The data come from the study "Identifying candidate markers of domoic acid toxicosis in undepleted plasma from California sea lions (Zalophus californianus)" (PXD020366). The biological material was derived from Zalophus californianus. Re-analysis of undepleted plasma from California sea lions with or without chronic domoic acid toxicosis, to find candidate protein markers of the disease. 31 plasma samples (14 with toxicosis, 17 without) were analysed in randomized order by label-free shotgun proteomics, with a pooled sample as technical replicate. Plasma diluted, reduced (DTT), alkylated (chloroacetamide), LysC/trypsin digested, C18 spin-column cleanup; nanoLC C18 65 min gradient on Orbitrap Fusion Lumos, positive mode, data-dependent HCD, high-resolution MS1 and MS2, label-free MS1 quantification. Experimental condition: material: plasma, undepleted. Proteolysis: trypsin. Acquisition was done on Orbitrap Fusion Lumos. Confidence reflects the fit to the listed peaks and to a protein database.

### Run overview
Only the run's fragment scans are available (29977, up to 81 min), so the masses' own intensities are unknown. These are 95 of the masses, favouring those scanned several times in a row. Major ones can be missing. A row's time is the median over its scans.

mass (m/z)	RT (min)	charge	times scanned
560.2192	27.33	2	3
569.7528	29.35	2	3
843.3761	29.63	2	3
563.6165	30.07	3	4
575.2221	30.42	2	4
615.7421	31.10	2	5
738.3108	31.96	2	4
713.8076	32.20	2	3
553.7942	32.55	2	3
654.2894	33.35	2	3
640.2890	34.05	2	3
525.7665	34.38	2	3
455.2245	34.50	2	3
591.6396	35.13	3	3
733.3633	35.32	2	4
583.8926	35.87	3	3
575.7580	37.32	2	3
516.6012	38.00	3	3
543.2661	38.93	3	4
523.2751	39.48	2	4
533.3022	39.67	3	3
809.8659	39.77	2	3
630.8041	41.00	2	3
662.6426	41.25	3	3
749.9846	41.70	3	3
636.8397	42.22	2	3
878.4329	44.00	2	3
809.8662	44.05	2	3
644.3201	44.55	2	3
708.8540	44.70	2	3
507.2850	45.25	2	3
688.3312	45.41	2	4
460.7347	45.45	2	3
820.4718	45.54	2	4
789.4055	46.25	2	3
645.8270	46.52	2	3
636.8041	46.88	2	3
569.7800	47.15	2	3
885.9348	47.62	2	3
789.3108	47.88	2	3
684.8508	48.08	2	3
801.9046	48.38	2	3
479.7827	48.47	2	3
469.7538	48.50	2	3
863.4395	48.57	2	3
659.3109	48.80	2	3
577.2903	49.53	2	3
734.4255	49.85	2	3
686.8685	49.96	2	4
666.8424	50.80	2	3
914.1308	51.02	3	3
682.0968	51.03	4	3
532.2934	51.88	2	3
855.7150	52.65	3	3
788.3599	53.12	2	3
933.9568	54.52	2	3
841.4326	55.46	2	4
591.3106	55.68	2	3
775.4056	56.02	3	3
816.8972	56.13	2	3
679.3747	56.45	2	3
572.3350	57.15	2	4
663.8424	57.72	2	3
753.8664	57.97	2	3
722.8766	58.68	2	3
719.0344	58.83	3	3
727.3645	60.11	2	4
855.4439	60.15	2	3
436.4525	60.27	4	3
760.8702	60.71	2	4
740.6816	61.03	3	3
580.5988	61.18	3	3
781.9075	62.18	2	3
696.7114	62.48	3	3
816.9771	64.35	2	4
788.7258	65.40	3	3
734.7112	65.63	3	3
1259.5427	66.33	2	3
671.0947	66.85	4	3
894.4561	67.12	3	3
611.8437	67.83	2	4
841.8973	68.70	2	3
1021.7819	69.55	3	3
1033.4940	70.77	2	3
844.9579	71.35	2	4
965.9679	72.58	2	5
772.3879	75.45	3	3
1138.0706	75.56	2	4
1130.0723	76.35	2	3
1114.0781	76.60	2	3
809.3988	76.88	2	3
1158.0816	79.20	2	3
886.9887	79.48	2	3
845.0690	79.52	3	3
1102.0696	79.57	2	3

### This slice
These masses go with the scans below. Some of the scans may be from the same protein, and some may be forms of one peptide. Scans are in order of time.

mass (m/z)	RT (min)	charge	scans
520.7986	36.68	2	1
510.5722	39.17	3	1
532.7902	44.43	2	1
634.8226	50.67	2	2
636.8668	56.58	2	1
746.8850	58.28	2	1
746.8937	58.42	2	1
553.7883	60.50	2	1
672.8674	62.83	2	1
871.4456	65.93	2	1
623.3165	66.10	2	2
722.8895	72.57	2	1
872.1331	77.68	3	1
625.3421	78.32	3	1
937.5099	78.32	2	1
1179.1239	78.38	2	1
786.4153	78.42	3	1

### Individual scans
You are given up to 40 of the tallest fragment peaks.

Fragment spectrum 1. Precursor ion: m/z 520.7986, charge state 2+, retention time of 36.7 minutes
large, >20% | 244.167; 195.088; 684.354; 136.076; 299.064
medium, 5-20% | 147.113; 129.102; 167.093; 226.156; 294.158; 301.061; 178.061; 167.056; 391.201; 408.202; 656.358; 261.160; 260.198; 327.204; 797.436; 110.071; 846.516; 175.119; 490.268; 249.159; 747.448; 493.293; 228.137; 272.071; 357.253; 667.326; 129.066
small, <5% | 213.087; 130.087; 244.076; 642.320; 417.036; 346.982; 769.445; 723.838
Rank 1: GHVNLYIPK, 0.99
Labelled peaks: Imm-H = 110.07, y1-18 = 129.10, y1-17 = 130.09, Imm-Y = 136.08, y1 = 147.11, a2 = 167.09, b2 = 195.09, y2-18 = 226.16, internal NL = 228.14, y2 = 244.17, b3 = 294.16, internal VNL = 327.20, y3 = 357.25, internal NLY = 391.20, b4 = 408.20, internal VNLY = 490.27, a6 = 656.36, b6-17 = 667.33, b6 = 684.35, y6 = 747.45, a7 = 769.45, b7 = 797.44, y7 = 846.52

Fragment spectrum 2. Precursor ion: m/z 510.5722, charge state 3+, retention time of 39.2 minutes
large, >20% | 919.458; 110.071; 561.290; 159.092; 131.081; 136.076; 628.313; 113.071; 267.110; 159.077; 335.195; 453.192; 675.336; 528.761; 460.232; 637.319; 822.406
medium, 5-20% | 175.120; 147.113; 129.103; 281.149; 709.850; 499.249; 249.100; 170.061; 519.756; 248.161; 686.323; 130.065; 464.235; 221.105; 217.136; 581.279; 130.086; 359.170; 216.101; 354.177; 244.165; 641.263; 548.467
Rank 1: GTWEHPFNPESTK, 0.99
Labelled peaks: Imm-H = 110.07, y1-18 = 129.10, y1-17 = 130.09, a2 = 131.08, y1 = 147.11, b2 = 159.08, y2 = 248.16, internal EH-18 = 249.10, internal EH = 267.11, y5^2+ = 281.15, y3 = 335.20, internal PFN = 359.17, internal WEH = 453.19, y8^2+ = 460.23, y4 = 464.24, y9-18^2+ = 519.76, y9^2+ = 528.76, y5 = 561.29, y6 = 675.34, y11^2+ = 686.32, y7 = 822.41, y8 = 919.46

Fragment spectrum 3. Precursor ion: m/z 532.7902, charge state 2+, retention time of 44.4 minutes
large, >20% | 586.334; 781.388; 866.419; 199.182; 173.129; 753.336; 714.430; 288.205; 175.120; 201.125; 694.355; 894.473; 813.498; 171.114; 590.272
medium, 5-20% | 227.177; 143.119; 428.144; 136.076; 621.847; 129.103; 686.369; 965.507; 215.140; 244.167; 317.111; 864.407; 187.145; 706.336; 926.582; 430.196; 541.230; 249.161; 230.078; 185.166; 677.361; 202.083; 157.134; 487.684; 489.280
Rank 1: VAISGAYDLR, 0.99
Labelled peaks: Imm-Y = 136.08, a2 = 143.12, b2 = 171.11, y1 = 175.12, y2 = 288.21, y6 = 694.36, y7 = 781.39, y8 = 894.47, y9 = 965.51

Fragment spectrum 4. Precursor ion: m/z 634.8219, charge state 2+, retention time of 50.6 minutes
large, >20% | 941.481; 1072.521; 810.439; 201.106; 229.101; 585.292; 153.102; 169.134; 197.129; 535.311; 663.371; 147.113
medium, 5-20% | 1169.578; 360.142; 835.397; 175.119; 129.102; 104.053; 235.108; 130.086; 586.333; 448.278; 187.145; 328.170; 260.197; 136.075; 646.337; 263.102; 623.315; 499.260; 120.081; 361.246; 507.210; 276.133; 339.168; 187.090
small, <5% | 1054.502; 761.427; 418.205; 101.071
Rank 1: VPMMFQSSTIK, 0.99
Labelled peaks: Imm-Q = 101.07, Imm-M = 104.05, Imm-F = 120.08, y1-18 = 129.10, y1-17 = 130.09, y1 = 147.11, a2 = 169.13, b2 = 197.13, internal PM-28 = 201.11, internal PM = 229.10, y2 = 260.20, internal FQ = 276.13, b3 = 328.17, internal PMM = 360.14, y3 = 361.25, y4 = 448.28, internal PMMF = 507.21, y5 = 535.31, y10^2+ = 585.29, y6-17 = 646.34, y6 = 663.37, y7 = 810.44, y8 = 941.48, y9-18 = 1054.50, y9 = 1072.52, y10 = 1169.58

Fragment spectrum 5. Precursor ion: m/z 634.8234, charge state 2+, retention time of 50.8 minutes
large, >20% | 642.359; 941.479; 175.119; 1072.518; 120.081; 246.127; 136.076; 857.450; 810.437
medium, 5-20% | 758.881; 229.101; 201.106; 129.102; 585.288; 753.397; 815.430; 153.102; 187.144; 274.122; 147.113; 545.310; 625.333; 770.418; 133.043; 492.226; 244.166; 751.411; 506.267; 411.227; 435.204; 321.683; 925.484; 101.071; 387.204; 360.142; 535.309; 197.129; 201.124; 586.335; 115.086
Same precursor as scan 4 and at about the same time. Shared peaks include that scan's b2, y1, y5, y7, y8, y9 and y10^2+.
Rank 1: VPMMFQSSTIK, 0.99
Labelled peaks: Imm-Q = 101.07, Imm-F = 120.08, y1-18 = 129.10, y1 = 147.11, b2 = 197.13, internal PMM = 360.14, y5 = 535.31, y10^2+ = 585.29, y7 = 810.44, y8 = 941.48, y9 = 1072.52

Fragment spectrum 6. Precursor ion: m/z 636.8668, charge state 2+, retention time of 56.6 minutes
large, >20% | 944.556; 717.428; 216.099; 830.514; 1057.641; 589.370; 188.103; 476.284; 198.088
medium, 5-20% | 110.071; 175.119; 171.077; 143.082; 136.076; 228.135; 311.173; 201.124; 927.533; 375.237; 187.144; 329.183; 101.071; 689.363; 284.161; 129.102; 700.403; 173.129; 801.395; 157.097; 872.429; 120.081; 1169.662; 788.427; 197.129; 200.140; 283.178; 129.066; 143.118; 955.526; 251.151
Rank 1: QSLNLTEIAKR, 0.70; something else, 0.30
Labelled peaks: a1 = 101.07, internal SL-28 = 173.13, y1 = 175.12, a2 = 188.10, b2-18 = 198.09, internal AK = 200.14, internal SL = 201.12, b2 = 216.10, internal LN = 228.14, b3-18 = 311.17, b3 = 329.18, y6-17 = 700.40, y6 = 717.43, y7 = 830.51, y8-17 = 927.53, y8 = 944.56, y9 = 1057.64

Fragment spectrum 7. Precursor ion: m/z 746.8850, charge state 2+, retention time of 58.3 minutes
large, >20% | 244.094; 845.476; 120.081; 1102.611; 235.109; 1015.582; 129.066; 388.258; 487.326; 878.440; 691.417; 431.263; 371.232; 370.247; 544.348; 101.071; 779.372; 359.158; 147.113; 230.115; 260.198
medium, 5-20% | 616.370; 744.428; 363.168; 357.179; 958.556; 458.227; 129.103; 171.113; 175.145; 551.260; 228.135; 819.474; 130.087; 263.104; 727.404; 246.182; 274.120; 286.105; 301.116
Rank 1: GADFSGITQEVQLK, 0.99
Labelled peaks: a2 = 101.07, Imm-F = 120.08, b2 = 129.07, y1-18 = 129.10, y1-17 = 130.09, y1 = 147.11, internal GI = 171.11, internal VQ = 228.14, internal TQ = 230.12, internal FS = 235.11, b3 = 244.09, y2 = 260.20, internal DF = 263.10, internal QEV = 357.18, internal TQE = 359.16, y3-18 = 370.25, y3-17 = 371.23, y3 = 388.26, internal TQEV = 458.23, y4 = 487.33, y5 = 616.37, y6-17 = 727.40, y6 = 744.43, y7 = 845.48, y8 = 958.56, y9 = 1015.58, y10 = 1102.61

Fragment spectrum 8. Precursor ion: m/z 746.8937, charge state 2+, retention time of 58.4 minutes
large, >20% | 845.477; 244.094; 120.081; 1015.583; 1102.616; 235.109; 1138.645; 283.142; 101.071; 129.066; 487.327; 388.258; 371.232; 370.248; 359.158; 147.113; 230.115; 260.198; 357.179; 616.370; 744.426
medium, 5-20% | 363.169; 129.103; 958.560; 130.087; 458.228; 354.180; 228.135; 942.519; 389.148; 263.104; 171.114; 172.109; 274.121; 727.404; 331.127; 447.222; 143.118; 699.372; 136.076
Same precursor as scan 7 and at about the same time. Shared peaks include that scan's y3, y4, y5, y6, y7, y8, y9 and y10.
Rank 1: GADFSGITQEVQLK, 0.90
Labelled peaks: a2 = 101.07, Imm-F = 120.08, b2 = 129.07, y1-18 = 129.10, y1-17 = 130.09, internal GI-28 = 143.12, y1 = 147.11, internal GI = 171.11, internal VQ = 228.14, internal TQ = 230.12, internal FS = 235.11, b3 = 244.09, y2 = 260.20, internal DF = 263.10, internal QEV = 357.18, internal TQE = 359.16, y3-18 = 370.25, y3-17 = 371.23, y3 = 388.26, internal TQEV = 458.23, y4 = 487.33, y5 = 616.37, y6-17 = 727.40, y6 = 744.43, y7 = 845.48, y8 = 958.56, y9 = 1015.58, y10 = 1102.62

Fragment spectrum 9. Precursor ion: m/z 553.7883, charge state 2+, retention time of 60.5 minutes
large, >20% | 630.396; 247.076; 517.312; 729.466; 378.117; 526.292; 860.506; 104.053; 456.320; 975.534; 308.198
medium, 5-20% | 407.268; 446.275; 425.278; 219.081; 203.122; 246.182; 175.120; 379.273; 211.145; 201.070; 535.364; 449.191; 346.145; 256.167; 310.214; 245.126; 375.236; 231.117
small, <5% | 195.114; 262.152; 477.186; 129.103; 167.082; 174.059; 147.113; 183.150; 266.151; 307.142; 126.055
Rank 1: MDMVIAALSR, 0.99
Labelled peaks: Imm-M = 104.05, y1 = 175.12, internal MV-28 = 203.12, a2 = 219.08, internal MV = 231.12, y2-17 = 245.13, b2 = 247.08, internal IAA = 256.17, y2 = 262.15, internal DMV = 346.15, y3 = 375.24, b3 = 378.12, y4 = 446.28, a4 = 449.19, b4 = 477.19, y5 = 517.31, y6 = 630.40, y7 = 729.47, y8 = 860.51, y9 = 975.53

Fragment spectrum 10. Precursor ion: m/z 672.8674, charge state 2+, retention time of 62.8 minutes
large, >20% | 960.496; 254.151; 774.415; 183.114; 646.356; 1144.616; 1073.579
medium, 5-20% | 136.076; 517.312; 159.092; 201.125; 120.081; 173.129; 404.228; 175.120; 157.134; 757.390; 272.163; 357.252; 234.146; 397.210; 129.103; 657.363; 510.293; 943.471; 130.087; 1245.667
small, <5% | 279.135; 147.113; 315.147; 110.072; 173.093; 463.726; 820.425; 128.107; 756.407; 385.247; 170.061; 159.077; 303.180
Rank 1: VTAIWQELTQR, 0.99
Labelled peaks: Imm-W = 159.09, internal TA = 173.09, a2 = 173.13, y1 = 175.12, b2-18 = 183.11, b2 = 201.13, b3-18 = 254.15, b3 = 272.16, y2 = 303.18, internal WQ = 315.15, a4 = 357.25, b4 = 385.25, y3 = 404.23, y4 = 517.31, y5 = 646.36, y6-18 = 756.41, y6-17 = 757.39, y6 = 774.42, y7-17 = 943.47, y7 = 960.50, y8 = 1073.58, y9 = 1144.62, y10 = 1245.67

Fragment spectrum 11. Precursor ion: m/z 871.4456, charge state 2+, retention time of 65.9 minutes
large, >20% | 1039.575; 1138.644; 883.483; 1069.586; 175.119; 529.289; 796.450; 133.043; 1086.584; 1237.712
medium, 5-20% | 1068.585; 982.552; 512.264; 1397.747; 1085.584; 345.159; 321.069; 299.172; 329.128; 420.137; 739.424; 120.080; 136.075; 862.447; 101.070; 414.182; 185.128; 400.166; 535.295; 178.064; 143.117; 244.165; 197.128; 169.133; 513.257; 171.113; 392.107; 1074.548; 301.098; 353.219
Rank 1: LAC(cam)C(cam)VVGVSGPLPWAR, 0.99
Labelled peaks: Imm-C(cam) = 133.04, y1 = 175.12, b2 = 185.13, internal C(cam)C(cam) = 321.07, b3 = 345.16, internal AC(cam)C(cam) = 392.11, internal C(cam)C(cam)V = 420.14, y4-17 = 512.26, y4 = 529.29, y6 = 739.42, y7 = 796.45, precursor-18^2+ = 862.45, y8 = 883.48, y9 = 982.55, y10 = 1039.58, y11 = 1138.64, y12 = 1237.71, y13 = 1397.75

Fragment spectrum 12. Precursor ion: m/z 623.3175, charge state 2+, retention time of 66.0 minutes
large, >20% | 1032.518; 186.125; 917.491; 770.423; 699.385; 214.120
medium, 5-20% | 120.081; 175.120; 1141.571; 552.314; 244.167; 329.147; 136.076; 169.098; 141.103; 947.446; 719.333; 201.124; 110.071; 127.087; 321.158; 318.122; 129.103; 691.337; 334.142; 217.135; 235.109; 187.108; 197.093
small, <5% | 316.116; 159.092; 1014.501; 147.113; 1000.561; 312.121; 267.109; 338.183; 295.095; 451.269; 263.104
Rank 1: NVDFAFTLYR, 0.99
Labelled peaks: Imm-F = 120.08, Imm-Y = 136.08, y1 = 175.12, a2 = 186.13, b2-17 = 197.09, b2 = 214.12, internal DF-28 = 235.11, internal DF = 263.10, b3-17 = 312.12, y2-17 = 321.16, b3 = 329.15, internal DFA = 334.14, y2 = 338.18, y3 = 451.27, y4 = 552.31, y5 = 699.39, y6 = 770.42, y7 = 917.49, y8-18 = 1014.50, y8 = 1032.52

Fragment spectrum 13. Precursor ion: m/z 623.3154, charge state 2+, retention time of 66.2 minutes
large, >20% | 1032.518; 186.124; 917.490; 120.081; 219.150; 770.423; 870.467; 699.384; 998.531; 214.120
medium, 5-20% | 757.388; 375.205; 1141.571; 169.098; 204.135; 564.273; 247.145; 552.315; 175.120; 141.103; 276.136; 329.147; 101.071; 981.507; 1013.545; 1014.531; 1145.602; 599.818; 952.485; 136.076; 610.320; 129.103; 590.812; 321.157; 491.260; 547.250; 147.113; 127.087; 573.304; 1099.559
The same precursor as scan 12 and at about the same time. The peaks in common include that scan's b2, b3, y1, y4, y5, y6, y7 and y8.
Rank 1: NVDFAFTLYR, 0.99
Labelled peaks: Imm-F = 120.08, Imm-Y = 136.08, y1 = 175.12, a2 = 186.12, b2 = 214.12, y2-17 = 321.16, b3 = 329.15, b5 = 547.25, y4 = 552.32, y5 = 699.38, y6 = 770.42, y7 = 917.49, y8 = 1032.52

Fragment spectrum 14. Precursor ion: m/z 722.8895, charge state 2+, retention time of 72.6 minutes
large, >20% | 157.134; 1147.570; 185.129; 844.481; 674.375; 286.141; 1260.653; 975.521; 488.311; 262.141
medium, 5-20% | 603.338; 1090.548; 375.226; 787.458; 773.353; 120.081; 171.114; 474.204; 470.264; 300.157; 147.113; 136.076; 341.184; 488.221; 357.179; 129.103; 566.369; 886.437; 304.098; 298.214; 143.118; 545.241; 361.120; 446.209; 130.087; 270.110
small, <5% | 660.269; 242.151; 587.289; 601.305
Rank 1: AILGDMGIADLLDK, 0.99
Labelled peaks: y1-18 = 129.10, y1-17 = 130.09, internal LG-28 = 143.12, y1 = 147.11, a2 = 157.13, internal LG = 171.11, b2 = 185.13, internal GIA = 242.15, y2 = 262.14, internal LGD = 286.14, b3 = 298.21, internal IAD = 300.16, internal GDM = 304.10, internal GIAD = 357.18, internal GDMG = 361.12, y3 = 375.23, b5 = 470.26, y4 = 488.31, b6 = 601.31, y5 = 603.34, y6 = 674.38, y7 = 787.46, y8 = 844.48, y9 = 975.52, y10 = 1090.55, y11 = 1147.57, y12 = 1260.65

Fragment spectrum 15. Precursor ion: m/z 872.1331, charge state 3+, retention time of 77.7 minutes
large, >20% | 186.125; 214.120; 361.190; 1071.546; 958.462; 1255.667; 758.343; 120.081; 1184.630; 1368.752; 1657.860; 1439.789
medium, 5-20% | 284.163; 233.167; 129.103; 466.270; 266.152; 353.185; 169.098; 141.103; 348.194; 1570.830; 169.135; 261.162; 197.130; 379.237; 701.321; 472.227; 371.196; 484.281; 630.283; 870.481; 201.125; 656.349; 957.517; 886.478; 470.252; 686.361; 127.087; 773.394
Rank 1: NVFISPVSISMALAILSLGAC(cam)GHTR, 0.99
Labelled peaks: Imm-F = 120.08, internal PV-28 = 169.14, a2 = 186.13, internal PV = 197.13, internal IS = 201.13, b2 = 214.12, internal FI-28 = 233.17, internal FI = 261.16, internal SPV-18 = 266.15, internal SPV = 284.16, internal FIS = 348.19, b3 = 361.19, internal SPVS = 371.20, y4 = 470.25, internal PVSIS = 484.28, y5 = 630.28, y6 = 701.32, y7 = 758.34, y9 = 958.46, y10 = 1071.55, y11 = 1184.63, y12 = 1255.67, y13 = 1368.75, y14 = 1439.79, y15 = 1570.83, y16 = 1657.86

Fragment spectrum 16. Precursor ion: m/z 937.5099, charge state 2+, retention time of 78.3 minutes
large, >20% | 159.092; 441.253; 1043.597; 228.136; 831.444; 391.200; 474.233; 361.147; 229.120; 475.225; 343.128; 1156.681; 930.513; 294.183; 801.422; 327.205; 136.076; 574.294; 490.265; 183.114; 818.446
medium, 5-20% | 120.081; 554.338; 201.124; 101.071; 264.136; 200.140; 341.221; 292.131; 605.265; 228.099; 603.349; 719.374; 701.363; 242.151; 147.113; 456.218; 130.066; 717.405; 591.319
Rank 1: LDSSAMLILVNYIFFK, 0.99
Labelled peaks: Imm-F = 120.08, Imm-Y = 136.08, y1 = 147.11, a2 = 201.12, b2 = 229.12, y2 = 294.18, internal LVN = 327.21, internal NYI = 391.20, y3 = 441.25, y4 = 554.34, b6 = 605.27, y5 = 717.41, y7 = 930.51, b10 = 1043.60, y9 = 1156.68

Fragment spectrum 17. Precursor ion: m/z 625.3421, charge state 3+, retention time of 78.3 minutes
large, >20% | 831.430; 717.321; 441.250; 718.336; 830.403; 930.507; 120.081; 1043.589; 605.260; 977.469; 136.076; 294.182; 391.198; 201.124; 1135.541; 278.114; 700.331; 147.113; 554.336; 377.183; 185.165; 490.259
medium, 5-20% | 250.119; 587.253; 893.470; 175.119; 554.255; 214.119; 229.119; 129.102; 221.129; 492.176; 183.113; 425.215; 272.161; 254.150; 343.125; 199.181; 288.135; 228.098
Same neutral mass as scan 16, in a different charge state and at about the same time. Shared peaks include scan 16's b2, b6, b10, y1, y2, y3, y4 and y7.
Rank 1: LDSSAMLILVNYIFFK, 0.99
Labelled peaks: Imm-F = 120.08, y1-18 = 129.10, Imm-Y = 136.08, y1 = 147.11, a2 = 201.12, internal VN = 214.12, y3^2+ = 221.13, b2 = 229.12, internal NY-28 = 250.12, internal NY = 278.11, y2 = 294.18, internal VNY = 377.18, internal NYI = 391.20, y3 = 441.25, y4 = 554.34, b6-18 = 587.25, b6 = 605.26, b7-18 = 700.33, b8 = 831.43, y7 = 930.51, b10 = 1043.59

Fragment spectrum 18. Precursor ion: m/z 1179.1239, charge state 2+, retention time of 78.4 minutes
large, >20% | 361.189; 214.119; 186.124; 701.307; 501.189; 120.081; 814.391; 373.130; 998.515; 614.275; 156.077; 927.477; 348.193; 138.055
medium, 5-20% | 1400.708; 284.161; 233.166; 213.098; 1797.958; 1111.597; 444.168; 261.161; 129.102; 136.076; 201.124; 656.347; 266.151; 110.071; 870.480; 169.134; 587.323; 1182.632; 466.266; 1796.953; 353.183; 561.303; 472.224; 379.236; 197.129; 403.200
Against scan 15, this peptide measures about 257.14 Da lighter. The peaks in common include scan 15's b2 and b3. Shifted by that mass: that scan's y5 to 373.13 (y3 here), y6 to 444.17 (y4 here), y7 to 501.19 (y5 here), y9 to 701.31 (y7 here), y10 to 814.39 (y8 here).
Rank 1: NVFISPVSISMALAILSLGAC(cam)GH, 0.99
Labelled peaks: Imm-H = 110.07, Imm-F = 120.08, y1 = 156.08, internal PV-28 = 169.13, a2 = 186.12, internal PV = 197.13, internal IS = 201.12, y2 = 213.10, b2 = 214.12, internal FI-28 = 233.17, internal FI = 261.16, internal SPV-18 = 266.15, internal SPV = 284.16, internal FIS = 348.19, b3 = 361.19, y3 = 373.13, internal ISMA = 403.20, y4 = 444.17, y5 = 501.19, b5 = 561.30, y6 = 614.28, y7 = 701.31, y8 = 814.39, y9 = 927.48, y10 = 998.52, y11 = 1111.60, y12 = 1182.63, y14 = 1400.71, y18 = 1796.95, y18 isotope = 1797.96

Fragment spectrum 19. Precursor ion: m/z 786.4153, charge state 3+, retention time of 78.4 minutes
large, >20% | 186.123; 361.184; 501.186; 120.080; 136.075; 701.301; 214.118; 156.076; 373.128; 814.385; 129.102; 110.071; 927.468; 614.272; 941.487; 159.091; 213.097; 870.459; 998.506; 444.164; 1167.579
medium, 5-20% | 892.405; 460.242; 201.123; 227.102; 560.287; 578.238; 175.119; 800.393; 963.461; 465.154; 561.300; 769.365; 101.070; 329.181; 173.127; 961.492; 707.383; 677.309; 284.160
Same neutral mass as scan 18, at another charge and at about the same time. Recurring here: that scan's y3, y4, y5, y6, y7, y8, y9 and y10.
Rank 1: NVFISPVSISMALAILSLGAC(cam)GH, 0.99
Labelled peaks: Imm-H = 110.07, Imm-F = 120.08, y1 = 156.08, internal IS-28 = 173.13, a2 = 186.12, internal IS = 201.12, y2 = 213.10, b2 = 214.12, internal SPV = 284.16, internal SLGA = 329.18, b3 = 361.18, y3 = 373.13, y4 = 444.16, y5 = 501.19, b5 = 561.30, y6 = 614.27, y7 = 701.30, y8 = 814.39, y9 = 927.47, y10 = 998.51

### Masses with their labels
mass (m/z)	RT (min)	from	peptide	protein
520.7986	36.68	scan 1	GHVNLYIPK	Corticosteroid-binding globulin (A0A6J2B4Q0)
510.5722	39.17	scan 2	GTWEHPFNPESTK	Corticosteroid-binding globulin (A0A6J2B4Q0)
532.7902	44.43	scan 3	VAISGAYDLR	Corticosteroid-binding globulin (A0A6J2B4Q0)
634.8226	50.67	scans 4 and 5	VPMMFQSSTIK	Corticosteroid-binding globulin (A0A6J2B4Q0)
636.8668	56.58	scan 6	QSLNLTEIAKR (uncertain)	-
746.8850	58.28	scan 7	GADFSGITQEVQLK	Corticosteroid-binding globulin (A0A6J2B4Q0)
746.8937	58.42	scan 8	GADFSGITQEVQLK	Corticosteroid-binding globulin (A0A6J2B4Q0)
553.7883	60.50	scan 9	MDMVIAALSR	Corticosteroid-binding globulin (A0A6J2B4Q0)
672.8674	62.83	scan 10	VTAIWQELTQR	SOD3
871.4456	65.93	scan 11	LAC(cam)C(cam)VVGVSGPLPWAR	SOD3
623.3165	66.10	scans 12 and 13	NVDFAFTLYR	Corticosteroid-binding globulin (A0A6J2B4Q0)
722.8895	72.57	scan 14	AILGDMGIADLLDK	Corticosteroid-binding globulin (A0A6J2B4Q0)
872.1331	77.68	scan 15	NVFISPVSISMALAILSLGAC(cam)GHTR	Corticosteroid-binding globulin (A0A6J2B4Q0)
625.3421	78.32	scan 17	LDSSAMLILVNYIFFK	Corticosteroid-binding globulin (A0A6J2B4Q0)
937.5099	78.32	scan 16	LDSSAMLILVNYIFFK	Corticosteroid-binding globulin (A0A6J2B4Q0)
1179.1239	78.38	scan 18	NVFISPVSISMALAILSLGAC(cam)GH	Corticosteroid-binding globulin (A0A6J2B4Q0)
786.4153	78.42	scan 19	NVFISPVSISMALAILSLGAC(cam)GH	Corticosteroid-binding globulin (A0A6J2B4Q0)

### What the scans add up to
- Scans 1, 2, 3, 4, 5, 7, 8, 9, 12, 13, 14, 15, 16, 17, 18 and 19: 11 peptides of Corticosteroid-binding globulin (LOC113909702, A0A6J2B4Q0). These scans cover residues 42-51, 61-85, 189-217, 231-241, 273-282 and 295-341 of its 405 residues.
- Scans 10 and 11: 2 peptides of Superoxide dismutase [Cu-Zn] (SOD3, A0A6J2DGE9). These scans cover residues 100-110 and 268-283 of its 303 residues.